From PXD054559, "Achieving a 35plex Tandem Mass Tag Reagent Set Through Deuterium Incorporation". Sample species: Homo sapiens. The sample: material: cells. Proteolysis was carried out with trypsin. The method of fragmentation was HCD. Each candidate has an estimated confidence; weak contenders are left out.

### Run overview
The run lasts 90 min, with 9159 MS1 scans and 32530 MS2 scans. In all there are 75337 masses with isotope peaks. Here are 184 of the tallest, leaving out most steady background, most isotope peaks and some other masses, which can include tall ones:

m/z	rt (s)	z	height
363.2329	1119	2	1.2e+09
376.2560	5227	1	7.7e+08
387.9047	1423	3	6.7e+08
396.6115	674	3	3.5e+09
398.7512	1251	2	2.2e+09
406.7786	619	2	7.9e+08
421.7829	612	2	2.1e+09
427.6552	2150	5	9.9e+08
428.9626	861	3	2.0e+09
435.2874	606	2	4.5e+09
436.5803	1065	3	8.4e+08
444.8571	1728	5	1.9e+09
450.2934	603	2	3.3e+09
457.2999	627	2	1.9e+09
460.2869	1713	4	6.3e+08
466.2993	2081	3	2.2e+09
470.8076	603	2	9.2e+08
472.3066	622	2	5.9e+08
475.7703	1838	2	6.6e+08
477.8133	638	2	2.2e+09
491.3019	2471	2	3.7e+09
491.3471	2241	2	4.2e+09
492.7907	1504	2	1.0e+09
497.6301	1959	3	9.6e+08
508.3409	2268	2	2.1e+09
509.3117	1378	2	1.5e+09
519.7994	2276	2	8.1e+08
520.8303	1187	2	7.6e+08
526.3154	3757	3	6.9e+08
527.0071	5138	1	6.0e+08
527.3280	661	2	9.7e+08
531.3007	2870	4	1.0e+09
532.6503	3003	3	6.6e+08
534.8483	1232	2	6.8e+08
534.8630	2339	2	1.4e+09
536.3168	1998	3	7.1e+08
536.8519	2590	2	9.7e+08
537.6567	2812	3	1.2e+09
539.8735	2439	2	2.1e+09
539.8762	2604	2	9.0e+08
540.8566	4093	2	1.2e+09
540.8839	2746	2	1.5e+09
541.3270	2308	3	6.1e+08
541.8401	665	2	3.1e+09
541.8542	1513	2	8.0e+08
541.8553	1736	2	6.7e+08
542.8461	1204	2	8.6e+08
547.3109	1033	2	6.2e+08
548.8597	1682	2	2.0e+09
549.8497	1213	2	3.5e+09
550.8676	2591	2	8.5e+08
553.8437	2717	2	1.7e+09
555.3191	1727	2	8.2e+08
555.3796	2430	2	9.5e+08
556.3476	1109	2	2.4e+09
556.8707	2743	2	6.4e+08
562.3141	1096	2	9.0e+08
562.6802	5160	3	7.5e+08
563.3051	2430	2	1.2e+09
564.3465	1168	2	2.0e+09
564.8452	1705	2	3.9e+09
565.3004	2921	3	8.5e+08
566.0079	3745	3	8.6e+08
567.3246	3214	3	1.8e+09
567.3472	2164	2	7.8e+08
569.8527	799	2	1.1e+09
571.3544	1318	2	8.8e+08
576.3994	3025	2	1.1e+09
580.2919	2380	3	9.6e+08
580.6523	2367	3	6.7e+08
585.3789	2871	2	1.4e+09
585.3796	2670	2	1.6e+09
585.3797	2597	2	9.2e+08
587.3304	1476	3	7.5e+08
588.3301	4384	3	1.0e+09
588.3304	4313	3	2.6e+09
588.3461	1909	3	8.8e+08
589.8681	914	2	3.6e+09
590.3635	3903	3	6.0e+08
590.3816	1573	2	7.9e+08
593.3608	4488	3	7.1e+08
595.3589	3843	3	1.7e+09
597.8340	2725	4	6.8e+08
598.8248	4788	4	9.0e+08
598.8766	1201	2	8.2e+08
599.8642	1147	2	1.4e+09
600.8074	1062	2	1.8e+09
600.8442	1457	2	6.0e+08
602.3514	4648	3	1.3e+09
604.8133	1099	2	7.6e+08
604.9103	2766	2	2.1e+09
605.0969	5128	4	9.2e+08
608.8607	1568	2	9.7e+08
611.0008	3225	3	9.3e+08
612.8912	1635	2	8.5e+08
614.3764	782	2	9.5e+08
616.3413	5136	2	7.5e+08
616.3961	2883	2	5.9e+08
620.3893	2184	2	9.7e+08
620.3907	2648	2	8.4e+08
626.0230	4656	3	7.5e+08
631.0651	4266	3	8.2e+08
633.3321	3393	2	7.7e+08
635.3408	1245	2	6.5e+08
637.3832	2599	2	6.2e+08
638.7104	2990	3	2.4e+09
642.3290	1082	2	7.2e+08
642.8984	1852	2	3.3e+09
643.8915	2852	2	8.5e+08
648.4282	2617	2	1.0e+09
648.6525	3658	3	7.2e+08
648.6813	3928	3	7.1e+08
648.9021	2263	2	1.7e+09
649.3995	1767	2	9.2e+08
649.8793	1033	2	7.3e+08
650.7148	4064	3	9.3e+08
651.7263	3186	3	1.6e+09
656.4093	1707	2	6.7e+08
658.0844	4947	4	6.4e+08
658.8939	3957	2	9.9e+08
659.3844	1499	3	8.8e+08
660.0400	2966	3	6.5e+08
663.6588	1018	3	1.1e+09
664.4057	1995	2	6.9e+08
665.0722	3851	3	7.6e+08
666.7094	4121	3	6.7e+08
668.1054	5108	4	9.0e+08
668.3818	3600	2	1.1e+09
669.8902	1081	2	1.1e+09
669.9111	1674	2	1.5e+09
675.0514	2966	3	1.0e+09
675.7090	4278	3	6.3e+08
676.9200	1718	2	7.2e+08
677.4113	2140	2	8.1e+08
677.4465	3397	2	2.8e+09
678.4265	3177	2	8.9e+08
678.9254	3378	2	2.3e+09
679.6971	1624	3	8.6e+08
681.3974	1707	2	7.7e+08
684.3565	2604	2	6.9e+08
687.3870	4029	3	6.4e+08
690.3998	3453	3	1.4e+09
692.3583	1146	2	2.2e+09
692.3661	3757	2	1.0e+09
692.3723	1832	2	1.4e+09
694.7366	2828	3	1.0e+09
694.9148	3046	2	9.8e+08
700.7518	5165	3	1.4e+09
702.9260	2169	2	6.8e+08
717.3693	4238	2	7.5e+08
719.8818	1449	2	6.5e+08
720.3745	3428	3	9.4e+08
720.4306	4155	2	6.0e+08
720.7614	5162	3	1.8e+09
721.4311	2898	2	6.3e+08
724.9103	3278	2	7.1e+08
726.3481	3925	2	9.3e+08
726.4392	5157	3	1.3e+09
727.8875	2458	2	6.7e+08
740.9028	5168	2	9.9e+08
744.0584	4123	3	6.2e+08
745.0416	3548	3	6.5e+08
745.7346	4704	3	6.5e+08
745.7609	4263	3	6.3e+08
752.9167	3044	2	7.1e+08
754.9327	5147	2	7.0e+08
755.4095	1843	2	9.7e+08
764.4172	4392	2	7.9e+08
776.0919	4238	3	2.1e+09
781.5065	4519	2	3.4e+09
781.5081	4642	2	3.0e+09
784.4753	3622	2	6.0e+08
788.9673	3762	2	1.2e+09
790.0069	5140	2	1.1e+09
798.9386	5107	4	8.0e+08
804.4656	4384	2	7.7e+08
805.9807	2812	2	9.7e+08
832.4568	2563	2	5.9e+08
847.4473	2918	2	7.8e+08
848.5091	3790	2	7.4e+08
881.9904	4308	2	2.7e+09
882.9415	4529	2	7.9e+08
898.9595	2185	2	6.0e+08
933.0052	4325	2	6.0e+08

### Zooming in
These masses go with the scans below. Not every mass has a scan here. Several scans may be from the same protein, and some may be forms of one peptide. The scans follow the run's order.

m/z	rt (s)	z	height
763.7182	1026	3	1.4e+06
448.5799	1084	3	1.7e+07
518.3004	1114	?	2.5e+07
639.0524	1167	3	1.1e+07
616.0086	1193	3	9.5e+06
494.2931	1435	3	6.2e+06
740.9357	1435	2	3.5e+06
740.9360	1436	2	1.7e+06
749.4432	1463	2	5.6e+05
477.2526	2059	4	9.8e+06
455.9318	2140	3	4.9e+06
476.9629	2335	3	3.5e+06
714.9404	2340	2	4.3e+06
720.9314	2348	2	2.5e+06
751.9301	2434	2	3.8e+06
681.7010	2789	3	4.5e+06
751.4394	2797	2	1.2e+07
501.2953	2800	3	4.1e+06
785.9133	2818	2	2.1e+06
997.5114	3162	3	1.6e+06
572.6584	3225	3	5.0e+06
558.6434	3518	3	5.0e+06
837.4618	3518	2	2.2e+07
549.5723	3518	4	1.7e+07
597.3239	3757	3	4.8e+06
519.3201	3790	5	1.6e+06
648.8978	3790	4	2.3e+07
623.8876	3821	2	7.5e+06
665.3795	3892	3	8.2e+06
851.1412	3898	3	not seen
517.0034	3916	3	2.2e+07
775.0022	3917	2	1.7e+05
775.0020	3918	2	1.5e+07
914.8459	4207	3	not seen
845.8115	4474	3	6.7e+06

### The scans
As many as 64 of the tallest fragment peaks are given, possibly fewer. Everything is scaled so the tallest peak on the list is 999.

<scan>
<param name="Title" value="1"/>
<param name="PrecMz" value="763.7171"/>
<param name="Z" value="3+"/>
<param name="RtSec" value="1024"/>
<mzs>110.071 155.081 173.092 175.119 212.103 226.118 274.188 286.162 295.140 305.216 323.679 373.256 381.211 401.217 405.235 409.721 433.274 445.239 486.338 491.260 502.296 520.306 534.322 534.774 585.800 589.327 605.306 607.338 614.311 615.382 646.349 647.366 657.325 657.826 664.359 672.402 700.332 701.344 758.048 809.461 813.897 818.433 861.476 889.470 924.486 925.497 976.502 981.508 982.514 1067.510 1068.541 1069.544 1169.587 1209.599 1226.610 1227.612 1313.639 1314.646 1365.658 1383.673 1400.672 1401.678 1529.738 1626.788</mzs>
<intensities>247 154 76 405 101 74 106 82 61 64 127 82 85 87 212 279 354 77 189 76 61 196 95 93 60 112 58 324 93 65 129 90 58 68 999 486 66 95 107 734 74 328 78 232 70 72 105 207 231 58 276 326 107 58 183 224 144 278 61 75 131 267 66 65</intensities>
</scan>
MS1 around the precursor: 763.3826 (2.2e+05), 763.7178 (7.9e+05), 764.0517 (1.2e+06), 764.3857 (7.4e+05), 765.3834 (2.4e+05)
Fragment assignments:
mz,ion
175.12,y1+
274.19,y2+
373.26,y3+
486.34,y4+
615.38,y5+
672.40,y6+
809.46,y7+
405.24,y7++
924.49,y8+
981.51,y9+
491.26,y9++
1068.54,y10+
534.77,y10++
1169.59,y11+
1226.61,y12+
1313.64,y13+
657.33,y13++
1400.67,y14+
433.27,b1+
520.31,b2+
607.34,b3+
664.36,b4+
818.43,b6+
889.47,b7+
976.50,b8+
1365.66,b13+
1209.60,y12-NH3+
502.30,b2-H2O+
589.33,b3-H2O+
646.35,b4-H2O+
861.48,a7+
758.05,p-NH3+++
155.08,int GP
212.10,int GPG
226.12,int PGA
110.07,immonium H
305.22,cleaved tag
657.83,y13++ 13C
925.50,y8+ 13C
982.51,y9+ 13C
1069.54,y10+ 13C
1227.61,y12+ 13C
Peptide call: [+304.2071]-QSSGPGASSGTSGDHGELVVR
P(correct): 99%
Could also be: none

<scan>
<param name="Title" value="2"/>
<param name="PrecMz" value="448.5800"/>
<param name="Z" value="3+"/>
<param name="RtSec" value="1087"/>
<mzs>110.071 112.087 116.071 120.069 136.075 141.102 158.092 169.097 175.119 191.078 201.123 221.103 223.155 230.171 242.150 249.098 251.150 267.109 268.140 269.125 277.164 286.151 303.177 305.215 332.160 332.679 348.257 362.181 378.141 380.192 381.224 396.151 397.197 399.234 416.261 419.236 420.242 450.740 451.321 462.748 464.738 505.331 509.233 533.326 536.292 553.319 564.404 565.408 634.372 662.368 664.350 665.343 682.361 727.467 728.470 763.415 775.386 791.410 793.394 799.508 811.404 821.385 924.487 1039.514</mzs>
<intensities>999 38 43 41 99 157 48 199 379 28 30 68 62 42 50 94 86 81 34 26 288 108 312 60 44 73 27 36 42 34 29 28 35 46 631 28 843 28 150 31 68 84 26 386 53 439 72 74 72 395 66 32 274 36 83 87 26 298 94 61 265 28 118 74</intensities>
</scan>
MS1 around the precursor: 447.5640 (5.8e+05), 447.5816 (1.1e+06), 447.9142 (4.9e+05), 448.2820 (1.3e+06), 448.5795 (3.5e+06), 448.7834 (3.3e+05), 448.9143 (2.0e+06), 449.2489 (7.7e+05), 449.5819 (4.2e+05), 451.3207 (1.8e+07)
Fragment assignments:
mz,ion
175.12,y1+
303.18,y2+
416.26,y3+
553.32,y4+
277.16,y4++
682.36,y5+
811.40,y6+
924.49,y7+
462.75,y7++
420.24,b1+
533.33,b2+
662.37,b3+
791.41,b4+
464.74,b5++
158.09,y1-NH3+
286.15,y2-NH3+
399.23,y3-NH3+
536.29,y4-NH3+
664.35,y5-H2O+
665.34,y5-NH3+
332.68,y5-H2O++
793.39,y6-H2O+
397.20,y6-H2O++
505.33,a2+
634.37,a3+
763.42,a4+
223.16,int HL-CO
242.15,int LQ
249.10,int EH-H2O
251.15,int HL
267.11,int EH
362.18,int EHL-H2O
378.14,int EEH-H2O
380.19,int EHL
396.15,int EEH
509.23,int IEEH
110.07,immonium H
112.09,immonium R-NH3
305.22,cleaved tag
Peptide call: [+304.2071]-DIEEHLQR
P(correct): 99%
Could also be: none

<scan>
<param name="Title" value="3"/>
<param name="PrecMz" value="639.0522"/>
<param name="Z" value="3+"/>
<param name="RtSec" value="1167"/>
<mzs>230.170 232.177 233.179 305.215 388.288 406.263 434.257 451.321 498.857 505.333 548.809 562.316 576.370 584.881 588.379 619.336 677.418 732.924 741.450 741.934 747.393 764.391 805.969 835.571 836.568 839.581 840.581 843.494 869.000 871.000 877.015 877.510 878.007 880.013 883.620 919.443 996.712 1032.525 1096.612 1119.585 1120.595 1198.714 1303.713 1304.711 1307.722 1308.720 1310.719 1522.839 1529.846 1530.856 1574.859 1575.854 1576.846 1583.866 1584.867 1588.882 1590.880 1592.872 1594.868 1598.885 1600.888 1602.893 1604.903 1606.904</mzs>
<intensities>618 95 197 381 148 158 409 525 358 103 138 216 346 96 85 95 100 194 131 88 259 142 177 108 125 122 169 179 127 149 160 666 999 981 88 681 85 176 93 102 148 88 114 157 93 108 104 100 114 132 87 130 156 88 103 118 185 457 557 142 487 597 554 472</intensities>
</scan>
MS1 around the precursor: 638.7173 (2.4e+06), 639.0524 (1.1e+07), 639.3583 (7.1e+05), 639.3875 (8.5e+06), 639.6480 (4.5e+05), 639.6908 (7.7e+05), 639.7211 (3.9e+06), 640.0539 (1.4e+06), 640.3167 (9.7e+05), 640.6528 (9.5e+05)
Fragment assignments:
mz,ion
451.32,y1+
883.62,y2+
996.71,y3+
498.86,y3++
584.88,y5++
677.42,y7++
741.45,y8++
434.26,b1+
562.32,b2+
619.34,b3+
747.39,b4+
919.44,b6+
1032.53,b7+
732.92,b8++
576.37,y5-NH3++
406.26,a1+
305.22,cleaved tag
Peptide call: [+304.2071]-EQGQGDLK[+304.2071]K[+304.2071]
P(correct): 99%
Could also be: none

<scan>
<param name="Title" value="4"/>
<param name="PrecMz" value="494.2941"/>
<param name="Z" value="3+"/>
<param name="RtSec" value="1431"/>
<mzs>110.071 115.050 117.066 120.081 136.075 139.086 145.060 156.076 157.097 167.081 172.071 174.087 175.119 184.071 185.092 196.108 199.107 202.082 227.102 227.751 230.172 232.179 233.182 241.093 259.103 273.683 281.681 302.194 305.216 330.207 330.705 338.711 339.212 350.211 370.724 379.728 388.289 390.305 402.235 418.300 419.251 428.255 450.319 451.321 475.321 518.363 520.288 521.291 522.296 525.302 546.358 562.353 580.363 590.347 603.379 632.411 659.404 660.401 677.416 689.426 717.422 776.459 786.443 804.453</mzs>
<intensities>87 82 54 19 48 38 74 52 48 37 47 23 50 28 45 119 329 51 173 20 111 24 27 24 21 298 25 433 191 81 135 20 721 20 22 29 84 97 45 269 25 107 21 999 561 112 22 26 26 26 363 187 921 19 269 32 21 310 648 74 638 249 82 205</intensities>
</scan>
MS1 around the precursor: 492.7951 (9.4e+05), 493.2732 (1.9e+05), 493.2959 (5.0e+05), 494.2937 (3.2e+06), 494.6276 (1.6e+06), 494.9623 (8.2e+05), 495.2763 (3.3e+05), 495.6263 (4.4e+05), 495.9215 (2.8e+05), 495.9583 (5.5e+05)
Fragment assignments:
mz,ion
451.32,y1+
580.36,y2+
677.42,y3+
339.21,y3++
418.30,b1+
475.32,b2+
546.36,b3+
603.38,b4+
660.40,b5+
717.42,b6+
804.45,b7+
562.35,y2-H2O+
281.68,y2-H2O++
659.40,y3-H2O+
330.21,y3-H2O++
402.24,y5-H2O++
786.44,b7-H2O+
390.31,a1+
518.36,a3+
689.43,a6+
776.46,a7+
115.05,int GG
117.07,int GS-CO
145.06,int GS
157.10,int SP-CO
167.08,int SP-H2O
172.07,int GGG
184.07,int GGS-H2O
185.09,int SP
199.11,int PE-CO
202.08,int GGS
227.10,int PE
259.10,int GGGS
305.22,cleaved tag
Peptide call: [+304.2071]-LGAGGGSPEK[+304.2071]
P(correct): 99%
Could also be: none

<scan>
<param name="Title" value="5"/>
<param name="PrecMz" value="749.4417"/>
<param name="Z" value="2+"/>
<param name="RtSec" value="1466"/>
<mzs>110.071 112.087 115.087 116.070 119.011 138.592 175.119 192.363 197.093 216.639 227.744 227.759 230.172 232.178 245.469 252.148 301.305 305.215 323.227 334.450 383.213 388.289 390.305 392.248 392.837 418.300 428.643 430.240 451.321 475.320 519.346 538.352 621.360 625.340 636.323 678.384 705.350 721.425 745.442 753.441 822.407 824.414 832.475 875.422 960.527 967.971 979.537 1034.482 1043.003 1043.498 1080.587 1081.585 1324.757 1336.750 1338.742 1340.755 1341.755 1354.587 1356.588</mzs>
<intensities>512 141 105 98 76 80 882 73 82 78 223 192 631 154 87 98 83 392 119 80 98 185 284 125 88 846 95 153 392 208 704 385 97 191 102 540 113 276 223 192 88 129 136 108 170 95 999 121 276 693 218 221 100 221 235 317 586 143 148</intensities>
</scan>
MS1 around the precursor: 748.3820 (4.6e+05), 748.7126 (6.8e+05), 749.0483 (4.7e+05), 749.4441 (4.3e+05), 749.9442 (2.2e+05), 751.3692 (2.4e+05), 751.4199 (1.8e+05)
Fragment assignments:
mz,ion
451.32,y1+
538.35,y2+
753.44,y4+
979.54,y6+
1080.59,y7+
418.30,b1+
519.35,b2+
745.44,b4+
832.48,b5+
960.53,b6+
390.31,a1+
305.22,cleaved tag
1081.59,y7+ 13C
Peptide call: [+304.2071]-LTPESQSK[+304.2071]
P(correct): 99%
Could also be: none

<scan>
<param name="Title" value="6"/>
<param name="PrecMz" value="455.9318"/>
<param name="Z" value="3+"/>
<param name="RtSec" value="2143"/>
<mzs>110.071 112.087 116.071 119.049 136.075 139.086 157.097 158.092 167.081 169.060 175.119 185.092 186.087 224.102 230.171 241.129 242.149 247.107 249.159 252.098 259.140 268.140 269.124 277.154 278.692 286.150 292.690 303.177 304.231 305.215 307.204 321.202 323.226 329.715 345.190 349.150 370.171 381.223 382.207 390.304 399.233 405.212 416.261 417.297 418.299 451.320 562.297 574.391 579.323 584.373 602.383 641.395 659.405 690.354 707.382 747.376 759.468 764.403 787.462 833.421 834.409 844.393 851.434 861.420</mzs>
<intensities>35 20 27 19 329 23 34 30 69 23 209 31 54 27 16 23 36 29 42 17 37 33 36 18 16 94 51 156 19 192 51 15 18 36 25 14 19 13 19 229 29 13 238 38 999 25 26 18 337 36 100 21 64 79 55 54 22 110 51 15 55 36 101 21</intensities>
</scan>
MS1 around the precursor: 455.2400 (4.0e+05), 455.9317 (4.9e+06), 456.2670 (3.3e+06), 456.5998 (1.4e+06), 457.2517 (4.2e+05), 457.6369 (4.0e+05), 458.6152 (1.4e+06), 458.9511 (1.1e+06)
Fragment assignments:
mz,ion
175.12,y1+
303.18,y2+
416.26,y3+
579.32,y4+
707.38,y5+
764.40,y6+
851.43,y7+
418.30,b1+
602.38,b3+
659.41,b4+
787.46,b5+
158.09,y1-NH3+
286.15,y2-NH3+
399.23,y3-NH3+
562.30,y4-NH3+
690.35,y5-NH3+
747.38,y6-NH3+
833.42,y7-H2O+
834.41,y7-NH3+
584.37,b3-H2O+
641.40,b4-H2O+
390.30,a1+
574.39,a3+
759.47,a5+
157.10,int PS-CO
167.08,int PS-H2O
185.09,int PS
186.09,int GQ
242.15,int LQ
249.16,int YL-CO
277.15,int YL
349.15,int GQY
370.17,int PSGQ
405.21,int QYL
112.09,immonium R-NH3
136.08,immonium Y
305.22,cleaved tag
Peptide call: [+304.2071]-LPSGQYLQR
P(correct): 99%
Could also be: none

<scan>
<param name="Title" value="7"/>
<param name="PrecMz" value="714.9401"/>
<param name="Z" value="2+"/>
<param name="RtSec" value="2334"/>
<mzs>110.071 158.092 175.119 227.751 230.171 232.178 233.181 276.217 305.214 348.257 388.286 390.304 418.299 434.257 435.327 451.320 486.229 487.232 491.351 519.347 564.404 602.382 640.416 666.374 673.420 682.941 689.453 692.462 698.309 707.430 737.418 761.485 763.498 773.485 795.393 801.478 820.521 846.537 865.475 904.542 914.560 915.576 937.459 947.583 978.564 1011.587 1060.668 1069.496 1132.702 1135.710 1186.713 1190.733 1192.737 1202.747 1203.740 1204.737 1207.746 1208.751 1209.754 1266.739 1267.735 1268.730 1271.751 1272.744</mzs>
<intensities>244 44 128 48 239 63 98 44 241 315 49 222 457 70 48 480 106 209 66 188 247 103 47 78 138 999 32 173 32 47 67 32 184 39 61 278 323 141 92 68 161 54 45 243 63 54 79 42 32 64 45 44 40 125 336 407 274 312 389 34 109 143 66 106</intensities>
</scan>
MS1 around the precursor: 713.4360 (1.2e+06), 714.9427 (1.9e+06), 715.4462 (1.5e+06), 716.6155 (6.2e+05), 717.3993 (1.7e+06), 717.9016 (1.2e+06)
Fragment assignments:
mz,ion
451.32,y1+
564.40,y2+
692.46,y3+
763.50,y4+
1011.59,y6+
418.30,b1+
519.35,b2+
737.42,b4+
865.48,b5+
978.56,b6+
846.54,y5-CH4SO+
947.58,y6-CH4SO+
602.38,b3-CH4SO+
673.42,b4-CH4SO+
801.48,b5-CH4SO+
914.56,b6-CH4SO+
390.30,a1+
491.35,a2+
682.94,p-CH4SO++
305.21,cleaved tag
Peptide call: [+304.2071]-LTM[+15.9949]AQLK[+304.2071]
P(correct): 99%
Could also be: none

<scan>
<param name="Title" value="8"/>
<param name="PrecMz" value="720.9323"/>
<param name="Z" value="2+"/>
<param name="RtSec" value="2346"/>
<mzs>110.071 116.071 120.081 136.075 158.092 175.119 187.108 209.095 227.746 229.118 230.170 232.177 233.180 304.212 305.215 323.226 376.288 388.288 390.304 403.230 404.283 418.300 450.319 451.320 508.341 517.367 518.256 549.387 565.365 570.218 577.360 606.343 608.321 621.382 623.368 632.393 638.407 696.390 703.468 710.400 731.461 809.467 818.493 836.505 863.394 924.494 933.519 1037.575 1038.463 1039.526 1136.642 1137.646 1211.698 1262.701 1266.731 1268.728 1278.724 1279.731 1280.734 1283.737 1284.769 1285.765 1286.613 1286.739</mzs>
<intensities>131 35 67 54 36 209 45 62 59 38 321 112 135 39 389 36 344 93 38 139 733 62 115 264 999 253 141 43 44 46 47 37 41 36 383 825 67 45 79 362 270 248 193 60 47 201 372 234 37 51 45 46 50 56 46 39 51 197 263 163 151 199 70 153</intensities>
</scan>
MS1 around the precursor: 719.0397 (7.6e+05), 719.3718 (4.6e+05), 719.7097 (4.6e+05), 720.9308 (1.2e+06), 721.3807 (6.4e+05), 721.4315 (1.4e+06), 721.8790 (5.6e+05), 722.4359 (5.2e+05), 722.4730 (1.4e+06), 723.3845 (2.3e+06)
Fragment assignments:
mz,ion
451.32,y1+
508.34,y2+
623.37,y3+
710.40,y4+
809.47,y5+
924.49,y6+
1037.58,y7+
404.28,b1+
517.37,b2+
632.39,b3+
731.46,b4+
818.49,b5+
933.52,b6+
606.34,y3-NH3+
376.29,a1+
703.47,a4+
187.11,int VS
229.12,int ID
305.22,cleaved tag
Peptide call: [+304.2071]-VIDVSN[+0.9840]GK[+304.2071]
P(correct): 99%
Could also be: none

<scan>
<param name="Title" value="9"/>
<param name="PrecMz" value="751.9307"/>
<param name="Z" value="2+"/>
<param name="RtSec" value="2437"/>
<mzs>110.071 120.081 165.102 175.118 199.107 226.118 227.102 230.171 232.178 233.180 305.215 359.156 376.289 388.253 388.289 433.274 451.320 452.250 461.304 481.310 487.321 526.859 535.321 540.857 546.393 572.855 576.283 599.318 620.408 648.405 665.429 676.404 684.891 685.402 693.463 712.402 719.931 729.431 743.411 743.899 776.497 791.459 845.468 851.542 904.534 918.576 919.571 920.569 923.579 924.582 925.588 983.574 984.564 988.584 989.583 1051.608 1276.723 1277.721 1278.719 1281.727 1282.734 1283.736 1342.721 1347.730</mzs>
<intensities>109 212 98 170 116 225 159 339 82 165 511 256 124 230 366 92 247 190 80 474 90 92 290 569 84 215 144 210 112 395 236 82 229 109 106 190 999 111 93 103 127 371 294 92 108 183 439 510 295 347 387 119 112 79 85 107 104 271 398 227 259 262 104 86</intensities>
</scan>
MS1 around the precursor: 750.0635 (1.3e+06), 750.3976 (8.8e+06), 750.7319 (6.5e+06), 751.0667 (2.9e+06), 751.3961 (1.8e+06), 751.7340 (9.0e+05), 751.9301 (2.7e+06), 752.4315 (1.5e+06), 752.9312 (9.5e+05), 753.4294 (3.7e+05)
Fragment assignments:
mz,ion
359.16,y3+
791.46,y4+
904.53,y5+
1051.61,y6+
452.25,b1+
599.32,b2+
712.40,b3+
572.86,b4++
535.32,b2-CH4SO+
648.41,b3-CH4SO+
676.40,b6-H2O++
719.93,p-CH4SO++
743.41,p-NH3++
120.08,immonium F
305.22,cleaved tag
Peptide call: [+304.2071]-M[+15.9949]FLK[+304.2071]PQD
P(correct): 99%
Could also be: none

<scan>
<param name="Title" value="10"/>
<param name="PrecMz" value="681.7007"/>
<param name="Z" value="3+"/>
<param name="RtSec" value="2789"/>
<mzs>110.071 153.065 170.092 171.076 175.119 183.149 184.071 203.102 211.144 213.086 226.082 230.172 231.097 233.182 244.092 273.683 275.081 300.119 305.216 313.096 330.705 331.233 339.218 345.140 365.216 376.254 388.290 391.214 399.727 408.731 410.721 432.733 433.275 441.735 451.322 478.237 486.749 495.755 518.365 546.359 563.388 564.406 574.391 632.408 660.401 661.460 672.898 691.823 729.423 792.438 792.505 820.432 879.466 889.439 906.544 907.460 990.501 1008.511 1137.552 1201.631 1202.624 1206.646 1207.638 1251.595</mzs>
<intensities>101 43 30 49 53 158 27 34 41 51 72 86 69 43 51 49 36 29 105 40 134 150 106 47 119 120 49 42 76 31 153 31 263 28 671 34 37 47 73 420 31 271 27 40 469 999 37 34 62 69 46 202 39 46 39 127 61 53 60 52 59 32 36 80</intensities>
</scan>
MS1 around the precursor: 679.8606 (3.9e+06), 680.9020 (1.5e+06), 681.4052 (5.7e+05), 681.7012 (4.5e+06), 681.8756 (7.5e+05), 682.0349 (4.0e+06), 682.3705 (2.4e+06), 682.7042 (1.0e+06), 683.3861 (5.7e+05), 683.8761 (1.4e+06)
Fragment assignments:
mz,ion
451.32,y1+
564.41,y2+
661.46,y3+
331.23,y3++
792.51,y4+
906.54,y5+
376.25,b1+
433.28,b2+
546.36,b3+
660.40,b4+
820.43,b5+
907.46,b6+
1008.51,b7+
1137.55,b8+
1251.60,b9+
1206.65,y8-NH3+
990.50,b7-H2O+
518.37,a3+
632.41,a4+
792.44,a5+
879.47,a6+
183.15,int PI-CO
203.10,int TE-CO
211.14,int PI
213.09,int TE-H2O
226.08,int EN-H2O
231.10,int TE
244.09,int EN
275.08,int NC[+57.0215]
345.14,int TEN
305.22,cleaved tag
Peptide call: [+304.2071]-AGLNC[+57.0215]STENMPIK[+304.2071]
P(correct): 99%
Could also be: none

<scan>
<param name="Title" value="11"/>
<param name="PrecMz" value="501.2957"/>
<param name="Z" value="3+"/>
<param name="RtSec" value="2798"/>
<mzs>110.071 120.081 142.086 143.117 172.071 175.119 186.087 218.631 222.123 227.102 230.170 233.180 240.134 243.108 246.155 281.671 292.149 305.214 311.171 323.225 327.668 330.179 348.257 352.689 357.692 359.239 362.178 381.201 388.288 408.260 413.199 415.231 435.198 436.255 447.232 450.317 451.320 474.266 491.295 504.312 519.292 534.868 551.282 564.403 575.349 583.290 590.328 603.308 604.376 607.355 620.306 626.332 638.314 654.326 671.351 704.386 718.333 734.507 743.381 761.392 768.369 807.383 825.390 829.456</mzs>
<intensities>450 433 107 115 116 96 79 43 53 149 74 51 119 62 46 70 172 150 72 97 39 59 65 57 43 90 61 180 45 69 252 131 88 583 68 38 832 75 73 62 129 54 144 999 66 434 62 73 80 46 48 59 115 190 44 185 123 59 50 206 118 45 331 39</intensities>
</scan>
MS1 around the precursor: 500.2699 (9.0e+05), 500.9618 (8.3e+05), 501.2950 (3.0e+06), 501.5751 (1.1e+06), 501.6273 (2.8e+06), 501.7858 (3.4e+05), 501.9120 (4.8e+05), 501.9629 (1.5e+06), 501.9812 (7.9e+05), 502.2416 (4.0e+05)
Fragment assignments:
mz,ion
451.32,y1+
564.40,y2+
734.51,y4+
436.26,b1+
583.29,b2+
654.33,b3+
768.37,b4+
825.39,b5+
519.29,b2-CH4SO+
590.33,b3-CH4SO+
761.39,b5-CH4SO+
807.38,b5-H2O+
408.26,a1+
626.33,a3+
172.07,int NG
186.09,int AN
243.11,int ANG
305.21,cleaved tag
Peptide call: [+304.2071]-MM[+15.9949]ANGILK[+304.2071]
P(correct): 99%
Could also be: none

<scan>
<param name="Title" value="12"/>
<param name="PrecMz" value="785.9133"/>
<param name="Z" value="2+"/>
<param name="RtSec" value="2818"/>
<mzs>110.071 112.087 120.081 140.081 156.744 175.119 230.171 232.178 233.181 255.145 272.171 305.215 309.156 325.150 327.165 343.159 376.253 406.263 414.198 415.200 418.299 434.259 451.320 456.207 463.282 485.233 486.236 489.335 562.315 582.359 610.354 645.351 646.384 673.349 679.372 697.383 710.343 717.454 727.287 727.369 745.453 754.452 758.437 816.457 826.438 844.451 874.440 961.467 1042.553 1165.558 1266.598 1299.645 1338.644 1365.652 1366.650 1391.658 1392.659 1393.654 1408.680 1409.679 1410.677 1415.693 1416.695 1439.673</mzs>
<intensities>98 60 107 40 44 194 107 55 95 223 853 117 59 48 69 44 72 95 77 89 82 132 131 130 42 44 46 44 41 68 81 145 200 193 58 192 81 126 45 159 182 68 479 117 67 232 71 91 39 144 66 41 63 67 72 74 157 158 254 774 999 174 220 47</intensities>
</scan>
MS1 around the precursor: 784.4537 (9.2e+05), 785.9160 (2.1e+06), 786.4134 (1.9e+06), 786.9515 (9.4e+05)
Fragment assignments: nothing assigned
Peptide call: unknown

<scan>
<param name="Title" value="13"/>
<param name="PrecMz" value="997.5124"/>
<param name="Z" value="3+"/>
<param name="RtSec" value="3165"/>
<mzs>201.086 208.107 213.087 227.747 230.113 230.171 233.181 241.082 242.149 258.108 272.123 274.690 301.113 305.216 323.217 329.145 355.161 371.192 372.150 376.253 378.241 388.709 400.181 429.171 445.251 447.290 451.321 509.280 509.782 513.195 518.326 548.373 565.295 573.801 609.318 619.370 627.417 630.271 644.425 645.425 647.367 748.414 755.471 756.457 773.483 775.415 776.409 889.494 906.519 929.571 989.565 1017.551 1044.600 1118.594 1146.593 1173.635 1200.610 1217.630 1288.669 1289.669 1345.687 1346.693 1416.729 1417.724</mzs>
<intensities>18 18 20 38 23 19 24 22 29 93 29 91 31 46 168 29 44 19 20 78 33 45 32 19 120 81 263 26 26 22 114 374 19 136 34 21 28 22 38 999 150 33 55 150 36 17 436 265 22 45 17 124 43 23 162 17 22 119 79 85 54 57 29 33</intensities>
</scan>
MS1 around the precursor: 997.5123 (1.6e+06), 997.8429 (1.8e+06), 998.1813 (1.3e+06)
Fragment assignments:
mz,ion
451.32,y1+
548.37,y2+
274.69,y2++
645.43,y3+
323.22,y3++
773.48,y4+
929.57,y6+
1044.60,y7+
1173.64,y8+
376.25,b1+
447.29,b2+
518.33,b3+
647.37,b4+
776.41,b5+
889.49,b6+
1017.55,b7+
1146.59,b8+
1217.63,b9+
1288.67,b10+
1345.69,b11+
1416.73,b12+
627.42,y3-H2O+
755.47,y4-H2O+
756.46,y4-NH3+
1200.61,b9-NH3+
619.37,a4+
748.41,a5+
1118.59,a8+
201.09,int AE
230.11,int GAT
242.15,int LQ
258.11,int QE
272.12,int AAE
301.11,int GAGD
329.15,int QEA
371.19,int ELQ
400.18,int QEAA
305.22,cleaved tag
1289.67,b10+ 13C
1346.69,b11+ 13C
1417.72,b12+ 13C
Peptide call: [+304.2071]-AAAEELQEAAGAGDGATEN[+0.9840]GVQPPK[+304.2071]
P(correct): 99%
Could also be: none

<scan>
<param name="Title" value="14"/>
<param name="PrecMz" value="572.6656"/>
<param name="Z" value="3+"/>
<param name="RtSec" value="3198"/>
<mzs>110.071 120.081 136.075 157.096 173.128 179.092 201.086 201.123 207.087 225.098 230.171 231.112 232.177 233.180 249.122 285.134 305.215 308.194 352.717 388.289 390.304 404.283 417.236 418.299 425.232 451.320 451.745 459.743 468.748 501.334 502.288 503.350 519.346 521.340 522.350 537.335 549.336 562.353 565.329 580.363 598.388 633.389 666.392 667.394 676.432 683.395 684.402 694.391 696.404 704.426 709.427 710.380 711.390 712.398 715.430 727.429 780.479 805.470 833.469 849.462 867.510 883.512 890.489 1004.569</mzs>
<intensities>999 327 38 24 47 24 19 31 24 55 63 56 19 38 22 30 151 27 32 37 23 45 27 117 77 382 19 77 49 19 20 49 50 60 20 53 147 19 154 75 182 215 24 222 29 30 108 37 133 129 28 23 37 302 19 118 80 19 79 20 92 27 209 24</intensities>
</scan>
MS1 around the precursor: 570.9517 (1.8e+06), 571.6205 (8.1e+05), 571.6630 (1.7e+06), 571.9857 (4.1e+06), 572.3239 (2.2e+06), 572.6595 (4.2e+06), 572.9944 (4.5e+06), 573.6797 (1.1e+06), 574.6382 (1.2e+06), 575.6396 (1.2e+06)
Fragment assignments:
mz,ion
451.32,y1+
598.39,y2+
727.43,y3+
883.51,y5+
418.30,b1+
519.35,b2+
633.39,b3+
704.43,b4+
833.47,b5+
890.49,b6+
709.43,y3-H2O+
501.33,b2-H2O+
390.30,a1+
676.43,a4+
805.47,a5+
120.08,immonium F
305.22,cleaved tag
Peptide call: [+304.2071]-LTNAEGVEFK[+304.2071]
P(correct): 99%
Could also be: none

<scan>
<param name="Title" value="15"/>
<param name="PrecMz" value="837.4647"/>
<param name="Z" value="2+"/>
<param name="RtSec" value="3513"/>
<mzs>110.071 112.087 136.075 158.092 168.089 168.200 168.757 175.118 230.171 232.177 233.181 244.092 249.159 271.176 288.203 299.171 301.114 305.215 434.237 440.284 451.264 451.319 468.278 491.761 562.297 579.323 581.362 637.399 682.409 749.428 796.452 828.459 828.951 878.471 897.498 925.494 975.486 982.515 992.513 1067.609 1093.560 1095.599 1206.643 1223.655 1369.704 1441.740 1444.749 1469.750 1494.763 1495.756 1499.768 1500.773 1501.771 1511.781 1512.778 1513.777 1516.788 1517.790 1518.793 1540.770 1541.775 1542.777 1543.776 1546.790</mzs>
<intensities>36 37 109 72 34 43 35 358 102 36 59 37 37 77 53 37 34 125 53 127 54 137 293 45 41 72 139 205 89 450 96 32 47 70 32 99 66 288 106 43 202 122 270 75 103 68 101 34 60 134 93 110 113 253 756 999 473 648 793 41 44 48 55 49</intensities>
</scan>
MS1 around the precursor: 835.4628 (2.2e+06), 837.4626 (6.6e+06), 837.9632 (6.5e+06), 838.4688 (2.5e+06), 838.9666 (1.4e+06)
Fragment assignments:
mz,ion
175.12,y1+
288.20,y2+
451.26,y3+
579.32,y4+
749.43,y6+
878.47,y7+
992.51,y8+
1093.56,y9+
1206.64,y10+
468.28,b1+
581.36,b2+
682.41,b3+
796.45,b4+
925.49,b5+
982.52,b6+
1095.60,b7+
1223.66,b8+
158.09,y1-NH3+
271.18,y2-NH3+
434.24,y3-NH3+
562.30,y4-NH3+
975.49,y8-NH3+
1369.70,b9-NH3+
440.28,a1+
897.50,a5+
1067.61,a7+
828.46,p-H2O++
828.95,p-NH3++
299.17,int GIQ
301.11,int NEG
112.09,immonium R-NH3
136.08,immonium Y
305.22,cleaved tag
Peptide call: [+304.2071]-YLTNEGIQYLR
P(correct): 99%
Could also be: none

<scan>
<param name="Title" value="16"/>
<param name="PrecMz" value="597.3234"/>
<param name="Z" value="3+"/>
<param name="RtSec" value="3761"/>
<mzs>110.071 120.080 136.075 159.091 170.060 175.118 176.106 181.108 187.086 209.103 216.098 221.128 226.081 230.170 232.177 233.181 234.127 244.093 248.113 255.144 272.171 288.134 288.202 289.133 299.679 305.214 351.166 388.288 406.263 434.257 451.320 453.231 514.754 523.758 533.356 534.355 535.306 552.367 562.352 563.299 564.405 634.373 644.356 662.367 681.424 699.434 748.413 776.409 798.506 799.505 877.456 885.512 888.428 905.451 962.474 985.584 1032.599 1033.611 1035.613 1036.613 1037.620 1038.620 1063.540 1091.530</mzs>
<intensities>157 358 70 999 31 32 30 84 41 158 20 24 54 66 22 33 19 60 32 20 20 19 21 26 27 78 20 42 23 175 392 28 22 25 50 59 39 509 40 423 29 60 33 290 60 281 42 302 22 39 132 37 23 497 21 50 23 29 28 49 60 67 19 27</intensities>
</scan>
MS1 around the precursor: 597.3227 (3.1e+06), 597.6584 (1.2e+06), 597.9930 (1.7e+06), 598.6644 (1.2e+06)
Fragment assignments:
mz,ion
451.32,y1+
552.37,y2+
699.43,y3+
885.51,y4+
434.26,b1+
563.30,b2+
662.37,b3+
776.41,b4+
905.45,b5+
1091.53,b6+
534.36,y2-H2O+
681.42,y3-H2O+
644.36,b3-H2O+
888.43,b5-NH3+
406.26,a1+
535.31,a2+
634.37,a3+
748.41,a4+
877.46,a5+
1063.54,a6+
216.10,int NE-CO
226.08,int NE-H2O
244.09,int NE
120.08,immonium F
159.09,immonium W
305.21,cleaved tag
Peptide call: [+304.2071]-EEVNEWFTK[+304.2071]
P(correct): 99%
Could also be: none

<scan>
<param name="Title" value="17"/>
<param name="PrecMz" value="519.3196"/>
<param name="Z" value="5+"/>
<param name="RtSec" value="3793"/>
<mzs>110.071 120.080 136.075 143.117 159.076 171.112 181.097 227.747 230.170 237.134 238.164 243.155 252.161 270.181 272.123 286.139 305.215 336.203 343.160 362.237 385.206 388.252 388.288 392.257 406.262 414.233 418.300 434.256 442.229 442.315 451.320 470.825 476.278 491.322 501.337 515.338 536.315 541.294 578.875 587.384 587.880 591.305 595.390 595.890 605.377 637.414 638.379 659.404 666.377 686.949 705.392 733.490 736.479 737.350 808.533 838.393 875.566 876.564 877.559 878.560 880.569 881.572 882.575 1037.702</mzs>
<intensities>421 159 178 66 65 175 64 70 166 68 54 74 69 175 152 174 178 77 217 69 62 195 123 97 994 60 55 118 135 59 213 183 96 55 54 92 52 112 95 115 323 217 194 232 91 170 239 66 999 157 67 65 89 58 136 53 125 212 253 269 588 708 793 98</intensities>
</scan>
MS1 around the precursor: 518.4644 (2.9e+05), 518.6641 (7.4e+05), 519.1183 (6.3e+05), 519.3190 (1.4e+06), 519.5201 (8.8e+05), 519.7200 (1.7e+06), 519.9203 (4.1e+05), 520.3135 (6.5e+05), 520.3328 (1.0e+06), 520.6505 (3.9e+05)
Fragment assignments:
mz,ion
451.32,y1+
442.32,y2++
470.83,y3++
1037.70,y4+
587.88,y5++
392.26,y5+++
637.41,y6++
686.95,y7++
736.48,y8++
491.32,y8+++
605.38,y12+++
406.26,b1+
666.38,b3+
638.38,a3+
270.18,int VAV
272.12,int GDV
286.14,int LGD
336.20,int VVH
343.16,int GDVA
385.21,int LGDV
587.38,int PGK[+304.2071]
110.07,immonium H
136.08,immonium Y
305.22,cleaved tag
Peptide call: [+304.2071]-TPYLGDVAVVVHPGK[+304.2071]K[+304.2071]
P(correct): 99%
Could also be: none

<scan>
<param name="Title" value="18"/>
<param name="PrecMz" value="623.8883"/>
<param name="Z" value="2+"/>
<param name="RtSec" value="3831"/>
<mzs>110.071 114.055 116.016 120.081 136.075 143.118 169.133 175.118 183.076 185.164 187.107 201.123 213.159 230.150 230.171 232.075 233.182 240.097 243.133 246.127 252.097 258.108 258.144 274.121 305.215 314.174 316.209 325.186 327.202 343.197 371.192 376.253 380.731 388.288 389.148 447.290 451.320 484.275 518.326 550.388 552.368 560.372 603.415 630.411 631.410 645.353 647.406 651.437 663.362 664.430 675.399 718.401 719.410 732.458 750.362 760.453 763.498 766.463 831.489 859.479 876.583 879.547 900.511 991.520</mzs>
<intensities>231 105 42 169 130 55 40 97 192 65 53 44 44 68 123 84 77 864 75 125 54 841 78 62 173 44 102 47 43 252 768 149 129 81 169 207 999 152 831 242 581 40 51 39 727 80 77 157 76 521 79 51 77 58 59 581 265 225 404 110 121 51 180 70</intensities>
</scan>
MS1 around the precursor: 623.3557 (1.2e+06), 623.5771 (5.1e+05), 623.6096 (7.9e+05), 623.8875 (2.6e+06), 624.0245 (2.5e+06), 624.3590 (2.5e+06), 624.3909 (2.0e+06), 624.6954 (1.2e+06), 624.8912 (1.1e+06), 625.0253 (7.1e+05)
Fragment assignments:
mz,ion
451.32,y1+
550.39,y2+
664.43,y3+
763.50,y4+
876.58,y5+
114.06,b1+
258.11,b3+
371.19,b4+
484.28,b5+
647.41,y3-NH3+
183.08,b2-H2O+
240.10,b3-H2O+
343.20,a4+
185.16,int LV-CO
213.16,int LV
258.14,int SGI
327.20,int LVN
305.22,cleaved tag
Peptide call: [+42.0106]-ASGILVNVK[+304.2071]
P(correct): 99%
Could also be: none
Apparently also in the isolation window: [+304.2071]-AAALEAC[+57.0215]LDVTK[+304.2071] (3+, m/z 624.02): b2+ 447.29, b3+ 518.33, y2+ 552.37, b4+ 631.41, y3+ 651.44, b5+ 760.45, y4+ 766.46, b6+ 831.49, y5+ 879.55, b7+ 991.52

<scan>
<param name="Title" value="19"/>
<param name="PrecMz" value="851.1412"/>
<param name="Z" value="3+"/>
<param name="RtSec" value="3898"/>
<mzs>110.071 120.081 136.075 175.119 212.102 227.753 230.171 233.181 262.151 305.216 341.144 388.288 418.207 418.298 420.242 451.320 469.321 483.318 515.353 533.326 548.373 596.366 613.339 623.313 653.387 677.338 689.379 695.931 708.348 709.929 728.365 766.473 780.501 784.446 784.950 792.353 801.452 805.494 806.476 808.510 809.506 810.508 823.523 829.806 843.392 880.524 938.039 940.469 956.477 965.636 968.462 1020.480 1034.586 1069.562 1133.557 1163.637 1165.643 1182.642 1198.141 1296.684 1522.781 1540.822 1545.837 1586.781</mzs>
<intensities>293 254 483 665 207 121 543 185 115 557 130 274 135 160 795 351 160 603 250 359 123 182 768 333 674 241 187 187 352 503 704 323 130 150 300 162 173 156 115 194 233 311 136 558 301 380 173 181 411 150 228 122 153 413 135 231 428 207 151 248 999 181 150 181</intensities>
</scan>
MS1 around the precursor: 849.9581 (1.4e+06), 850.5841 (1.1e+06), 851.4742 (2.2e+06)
Fragment assignments:
mz,ion
175.12,y1+
677.34,y5+
1020.48,y8+
1133.56,y9+
1586.78,y13+
420.24,b1+
533.33,b2+
965.64,b3+
483.32,b3++
596.37,b5++
653.39,b6++
709.93,b7++
766.47,b8++
880.52,b10++
938.04,b11++
613.34,y5-CH4SO+
728.37,y6-CH4SO+
843.39,y7-CH4SO+
956.48,y8-CH4SO+
1069.56,y9-CH4SO+
1182.64,y10-CH4SO+
1296.68,y11-CH4SO+
1522.78,y13-CH4SO+
829.81,p-CH4SO+++
341.14,int PEN
305.22,cleaved tag
Peptide call: [+304.2071]-DLK[+304.2071]PENILLDDNM[+15.9949]QIR
P(correct): 99%
Could also be: none

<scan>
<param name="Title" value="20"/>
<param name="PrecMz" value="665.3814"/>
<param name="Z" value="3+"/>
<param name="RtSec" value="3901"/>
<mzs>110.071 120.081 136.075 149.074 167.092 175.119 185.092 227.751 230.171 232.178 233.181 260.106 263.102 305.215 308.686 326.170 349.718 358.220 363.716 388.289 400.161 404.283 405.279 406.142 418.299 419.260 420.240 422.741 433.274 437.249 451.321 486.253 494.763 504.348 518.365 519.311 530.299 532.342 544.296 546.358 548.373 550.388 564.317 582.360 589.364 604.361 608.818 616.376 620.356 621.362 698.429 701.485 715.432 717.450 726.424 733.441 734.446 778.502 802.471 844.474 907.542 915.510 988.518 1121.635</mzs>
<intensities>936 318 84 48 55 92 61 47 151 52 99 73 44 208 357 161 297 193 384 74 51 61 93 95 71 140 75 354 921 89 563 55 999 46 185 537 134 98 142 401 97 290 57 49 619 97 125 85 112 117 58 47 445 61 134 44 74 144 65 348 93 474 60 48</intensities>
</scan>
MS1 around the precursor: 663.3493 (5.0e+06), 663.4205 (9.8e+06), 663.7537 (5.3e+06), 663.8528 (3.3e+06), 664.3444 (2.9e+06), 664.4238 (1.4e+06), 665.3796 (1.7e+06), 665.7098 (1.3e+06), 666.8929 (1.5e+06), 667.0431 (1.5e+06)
Fragment assignments:
mz,ion
451.32,y1+
550.39,y2+
778.50,y4+
907.54,y5+
1121.64,y7+
419.26,b1+
532.34,b2+
589.36,b3+
726.42,b4+
363.72,b4++
437.25,b5++
988.52,b6+
494.76,b6++
544.30,b7++
608.82,b8++
486.25,b6-NH3++
504.35,a2+
698.43,a4+
263.10,int FD
400.16,int HFD
110.07,immonium H
120.08,immonium F
305.22,cleaved tag
Peptide call: [+304.2071]-NIGHFDVEIDVK[+304.2071]
P(correct): 99%
Could also be: none

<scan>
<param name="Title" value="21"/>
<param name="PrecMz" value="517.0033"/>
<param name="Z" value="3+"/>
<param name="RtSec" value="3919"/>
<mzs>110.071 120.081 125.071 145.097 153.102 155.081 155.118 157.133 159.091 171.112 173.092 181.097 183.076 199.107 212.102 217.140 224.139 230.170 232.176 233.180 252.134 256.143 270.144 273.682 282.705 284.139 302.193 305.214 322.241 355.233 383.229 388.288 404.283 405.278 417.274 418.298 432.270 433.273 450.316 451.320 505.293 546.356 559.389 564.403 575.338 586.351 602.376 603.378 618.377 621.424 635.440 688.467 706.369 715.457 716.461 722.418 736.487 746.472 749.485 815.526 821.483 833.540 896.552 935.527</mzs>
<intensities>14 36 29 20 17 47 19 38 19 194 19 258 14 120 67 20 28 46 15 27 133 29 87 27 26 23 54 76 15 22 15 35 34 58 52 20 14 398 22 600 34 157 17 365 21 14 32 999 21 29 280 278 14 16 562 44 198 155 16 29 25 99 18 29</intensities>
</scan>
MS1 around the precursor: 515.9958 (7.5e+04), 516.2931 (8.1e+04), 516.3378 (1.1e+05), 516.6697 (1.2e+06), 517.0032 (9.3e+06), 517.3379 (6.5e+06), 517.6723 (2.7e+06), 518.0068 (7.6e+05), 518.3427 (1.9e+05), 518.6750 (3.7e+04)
Fragment assignments:
mz,ion
451.32,y1+
564.40,y2+
282.71,y2++
635.44,y3+
736.49,y4+
833.54,y5+
417.27,y5++
433.27,b1+
546.36,b2+
603.38,b3+
716.46,b4+
815.53,y5-H2O+
586.35,b3-NH3+
896.55,b6-H2O+
405.28,a1+
688.47,a4+
145.10,int TA-CO
155.08,int TA-H2O
171.11,int LG
173.09,int TA
181.10,int PT-H2O
199.11,int PT
252.13,int PTA-H2O
270.14,int PTA
383.23,int LPTA
305.21,cleaved tag
Peptide call: [+304.2071]-QLGLPTALK[+304.2071]
P(correct): 99%
Could also be: none

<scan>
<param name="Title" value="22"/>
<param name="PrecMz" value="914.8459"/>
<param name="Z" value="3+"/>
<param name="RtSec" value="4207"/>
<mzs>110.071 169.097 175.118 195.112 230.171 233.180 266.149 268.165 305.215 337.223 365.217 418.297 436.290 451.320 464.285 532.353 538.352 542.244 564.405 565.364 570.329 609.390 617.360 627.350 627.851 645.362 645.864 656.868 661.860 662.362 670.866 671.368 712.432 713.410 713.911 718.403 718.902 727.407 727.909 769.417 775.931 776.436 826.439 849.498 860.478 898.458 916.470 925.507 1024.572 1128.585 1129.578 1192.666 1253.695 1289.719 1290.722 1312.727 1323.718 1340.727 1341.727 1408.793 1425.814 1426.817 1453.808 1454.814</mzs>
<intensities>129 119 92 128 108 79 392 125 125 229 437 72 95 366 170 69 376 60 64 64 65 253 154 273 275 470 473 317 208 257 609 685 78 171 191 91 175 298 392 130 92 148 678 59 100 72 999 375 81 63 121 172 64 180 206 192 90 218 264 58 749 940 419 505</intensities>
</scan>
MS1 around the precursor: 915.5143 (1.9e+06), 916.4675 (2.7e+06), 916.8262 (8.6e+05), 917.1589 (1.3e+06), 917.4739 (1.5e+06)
Fragment assignments:
mz,ion
451.32,y1+
538.35,y2+
609.39,y3+
769.42,y4+
826.44,y5+
925.51,y6+
1024.57,y7+
1192.67,y9+
1289.72,y10+
645.36,y10++
532.35,b2+
570.33,b7++
1253.70,b8+
627.35,b8++
1340.73,b9+
670.87,b9++
1453.81,b10+
727.41,b10++
775.93,b11++
661.86,b9-H2O++
718.40,b10-H2O++
1312.73,a9+
1425.81,a10+
266.15,int PPA
268.17,int PAV
365.22,int PPAV
464.29,int PPAVV
305.22,cleaved tag
627.85,b8++ 13C
645.86,y10++ 13C
662.36,b9-H2O++ 13C
671.37,b9++ 13C
727.91,b10++ 13C
776.44,b11++ 13C
1290.72,y10+ 13C
1341.73,b9+ 13C
1426.82,a10+ 13C
1454.81,b10+ 13C
Peptide call: [+304.2071]-ARPYLFSNSLPPAVVGC[+57.0215]ASK[+304.2071]
P(correct): 99%
Could also be: none

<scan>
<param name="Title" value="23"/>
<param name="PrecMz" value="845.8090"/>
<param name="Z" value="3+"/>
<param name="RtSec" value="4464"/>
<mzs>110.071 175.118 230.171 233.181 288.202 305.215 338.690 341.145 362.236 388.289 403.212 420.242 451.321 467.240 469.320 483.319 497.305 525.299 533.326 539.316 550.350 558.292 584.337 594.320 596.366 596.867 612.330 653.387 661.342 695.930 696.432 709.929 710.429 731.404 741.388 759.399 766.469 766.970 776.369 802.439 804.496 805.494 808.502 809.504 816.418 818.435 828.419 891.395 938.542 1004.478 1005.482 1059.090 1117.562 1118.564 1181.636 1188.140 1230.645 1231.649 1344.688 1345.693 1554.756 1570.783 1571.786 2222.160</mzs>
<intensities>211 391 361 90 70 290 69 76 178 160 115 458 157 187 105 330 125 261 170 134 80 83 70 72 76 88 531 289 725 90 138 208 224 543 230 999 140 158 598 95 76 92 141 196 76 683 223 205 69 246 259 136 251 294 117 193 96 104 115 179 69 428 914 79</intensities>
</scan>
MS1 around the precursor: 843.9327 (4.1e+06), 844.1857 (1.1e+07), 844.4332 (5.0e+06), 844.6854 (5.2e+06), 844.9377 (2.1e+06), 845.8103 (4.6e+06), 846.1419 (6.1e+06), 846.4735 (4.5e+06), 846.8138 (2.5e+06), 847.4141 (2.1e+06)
Relative to scan 19, the neutral mass is about 16.00 Da lighter. Recurring here: scan 19's b1+, b2+, b3++, b5++, b6++, b7++, b8++ and y1+. Moved by the same mass: that scan's y5+ to 661.34, y8+ to 1004.48, y9+ to 1117.56, y13+ to 1570.78.
Fragment assignments:
mz,ion
175.12,y1+
288.20,y2+
661.34,y5+
776.37,y6+
891.40,y7+
1004.48,y8+
1117.56,y9+
1230.65,y10+
1344.69,y11+
1570.78,y13+
420.24,b1+
533.33,b2+
483.32,b3++
596.37,b5++
653.39,b6++
709.93,b7++
766.47,b8++
341.15,int PEN
305.22,cleaved tag
596.87,b5++ 13C
710.43,b7++ 13C
766.97,b8++ 13C
1005.48,y8+ 13C
1118.56,y9+ 13C
1231.65,y10+ 13C
1345.69,y11+ 13C
Peptide call: [+304.2071]-DLK[+304.2071]PENILLDDNMQIR
P(correct): 99%
Could also be: none

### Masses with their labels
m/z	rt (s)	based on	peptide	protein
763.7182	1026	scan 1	[+304.2071]-QSSGPGASSGTSGDHGELVVR	a variant or close relative of EEF1D
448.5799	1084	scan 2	[+304.2071]-DIEEHLQR	STUB1
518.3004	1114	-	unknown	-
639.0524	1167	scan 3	[+304.2071]-EQGQGDLK[+304.2071]K[+304.2071]	SRP72
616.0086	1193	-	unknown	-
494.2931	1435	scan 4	[+304.2071]-LGAGGGSPEK[+304.2071]	STUB1
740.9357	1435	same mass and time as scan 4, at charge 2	[+304.2071]-LGAGGGSPEK[+304.2071]	STUB1
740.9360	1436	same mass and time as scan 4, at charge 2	[+304.2071]-LGAGGGSPEK[+304.2071]	STUB1
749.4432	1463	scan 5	[+304.2071]-LTPESQSK[+304.2071]	SYNJ1
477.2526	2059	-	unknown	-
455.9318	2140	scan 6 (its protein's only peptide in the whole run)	[+304.2071]-LPSGQYLQR	LARS2 (rests on one peptide)
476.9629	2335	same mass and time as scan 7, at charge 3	[+304.2071]-LTM[+15.9949]AQLK[+304.2071]	SRP72
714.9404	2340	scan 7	[+304.2071]-LTM[+15.9949]AQLK[+304.2071]	SRP72
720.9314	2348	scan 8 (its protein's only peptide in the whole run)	[+304.2071]-VIDVSN[+0.9840]GK[+304.2071]	CRYZL1 (rests on one peptide)
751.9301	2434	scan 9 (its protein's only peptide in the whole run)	[+304.2071]-M[+15.9949]FLK[+304.2071]PQD	MPHOSPH6 (rests on one peptide)
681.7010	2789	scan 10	[+304.2071]-AGLNC[+57.0215]STENMPIK[+304.2071]	EIF2S1
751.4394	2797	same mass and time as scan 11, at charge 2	[+304.2071]-MM[+15.9949]ANGILK[+304.2071]	AHCY
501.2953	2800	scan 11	[+304.2071]-MM[+15.9949]ANGILK[+304.2071]	AHCY
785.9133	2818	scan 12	unknown	-
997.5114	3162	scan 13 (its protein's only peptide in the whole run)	[+304.2071]-AAAEELQEAAGAGDGATEN[+0.9840]GVQPPK[+304.2071]	RPF1 (rests on one peptide)
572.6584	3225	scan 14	[+304.2071]-LTNAEGVEFK[+304.2071]	SRP72
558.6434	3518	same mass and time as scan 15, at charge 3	[+304.2071]-YLTNEGIQYLR	RPS10
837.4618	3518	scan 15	[+304.2071]-YLTNEGIQYLR	RPS10
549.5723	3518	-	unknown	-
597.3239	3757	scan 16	[+304.2071]-EEVNEWFTK[+304.2071]	MRTO4
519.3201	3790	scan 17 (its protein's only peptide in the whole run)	[+304.2071]-TPYLGDVAVVVHPGK[+304.2071]K[+304.2071]	DPYSL5 (rests on one peptide)
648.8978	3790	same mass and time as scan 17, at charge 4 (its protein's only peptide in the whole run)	[+304.2071]-TPYLGDVAVVVHPGK[+304.2071]K[+304.2071]	DPYSL5 (rests on one peptide)
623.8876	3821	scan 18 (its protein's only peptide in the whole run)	[+42.0106]-ASGILVNVK[+304.2071]	TRIM5 (rests on one peptide)
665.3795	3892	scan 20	[+304.2071]-NIGHFDVEIDVK[+304.2071]	AHCY
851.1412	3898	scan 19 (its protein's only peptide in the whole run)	[+304.2071]-DLK[+304.2071]PENILLDDNM[+15.9949]QIR	PHKG2 (rests on one peptide)
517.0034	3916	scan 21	[+304.2071]-QLGLPTALK[+304.2071]	MRTO4
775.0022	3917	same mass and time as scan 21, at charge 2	[+304.2071]-QLGLPTALK[+304.2071]	MRTO4
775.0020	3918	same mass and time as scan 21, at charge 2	[+304.2071]-QLGLPTALK[+304.2071]	MRTO4
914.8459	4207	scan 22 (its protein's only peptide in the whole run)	[+304.2071]-ARPYLFSNSLPPAVVGC[+57.0215]ASK[+304.2071]	GCAT (rests on one peptide)
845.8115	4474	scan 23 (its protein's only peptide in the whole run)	[+304.2071]-DLK[+304.2071]PENILLDDNMQIR	PHKG2 (rests on one peptide)

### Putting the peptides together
- Scans 2 and 4: 2 peptides of E3 ubiquitin-protein ligase CHIP (STUB1, Q9UNE7). These scans cover residues 13-22 and 256-263 of its 303 residues.
- Scans 3, 7 and 14: 3 peptides of Signal recognition particle subunit SRP72 (SRP72, O76094). These scans cover residues 288-297, 377-383 and 545-553 of its 671 residues.
- Scans 11 and 20: 2 peptides of Adenosylhomocysteinase (AHCY, P23526). These scans cover residues 167-174 and 298-309 of its 432 residues.
- Scans 16 and 21: 2 peptides of mRNA turnover protein 4 homolog (MRTO4, Q9UKD2). These scans cover residues 110-118 and 155-163 of its 239 residues.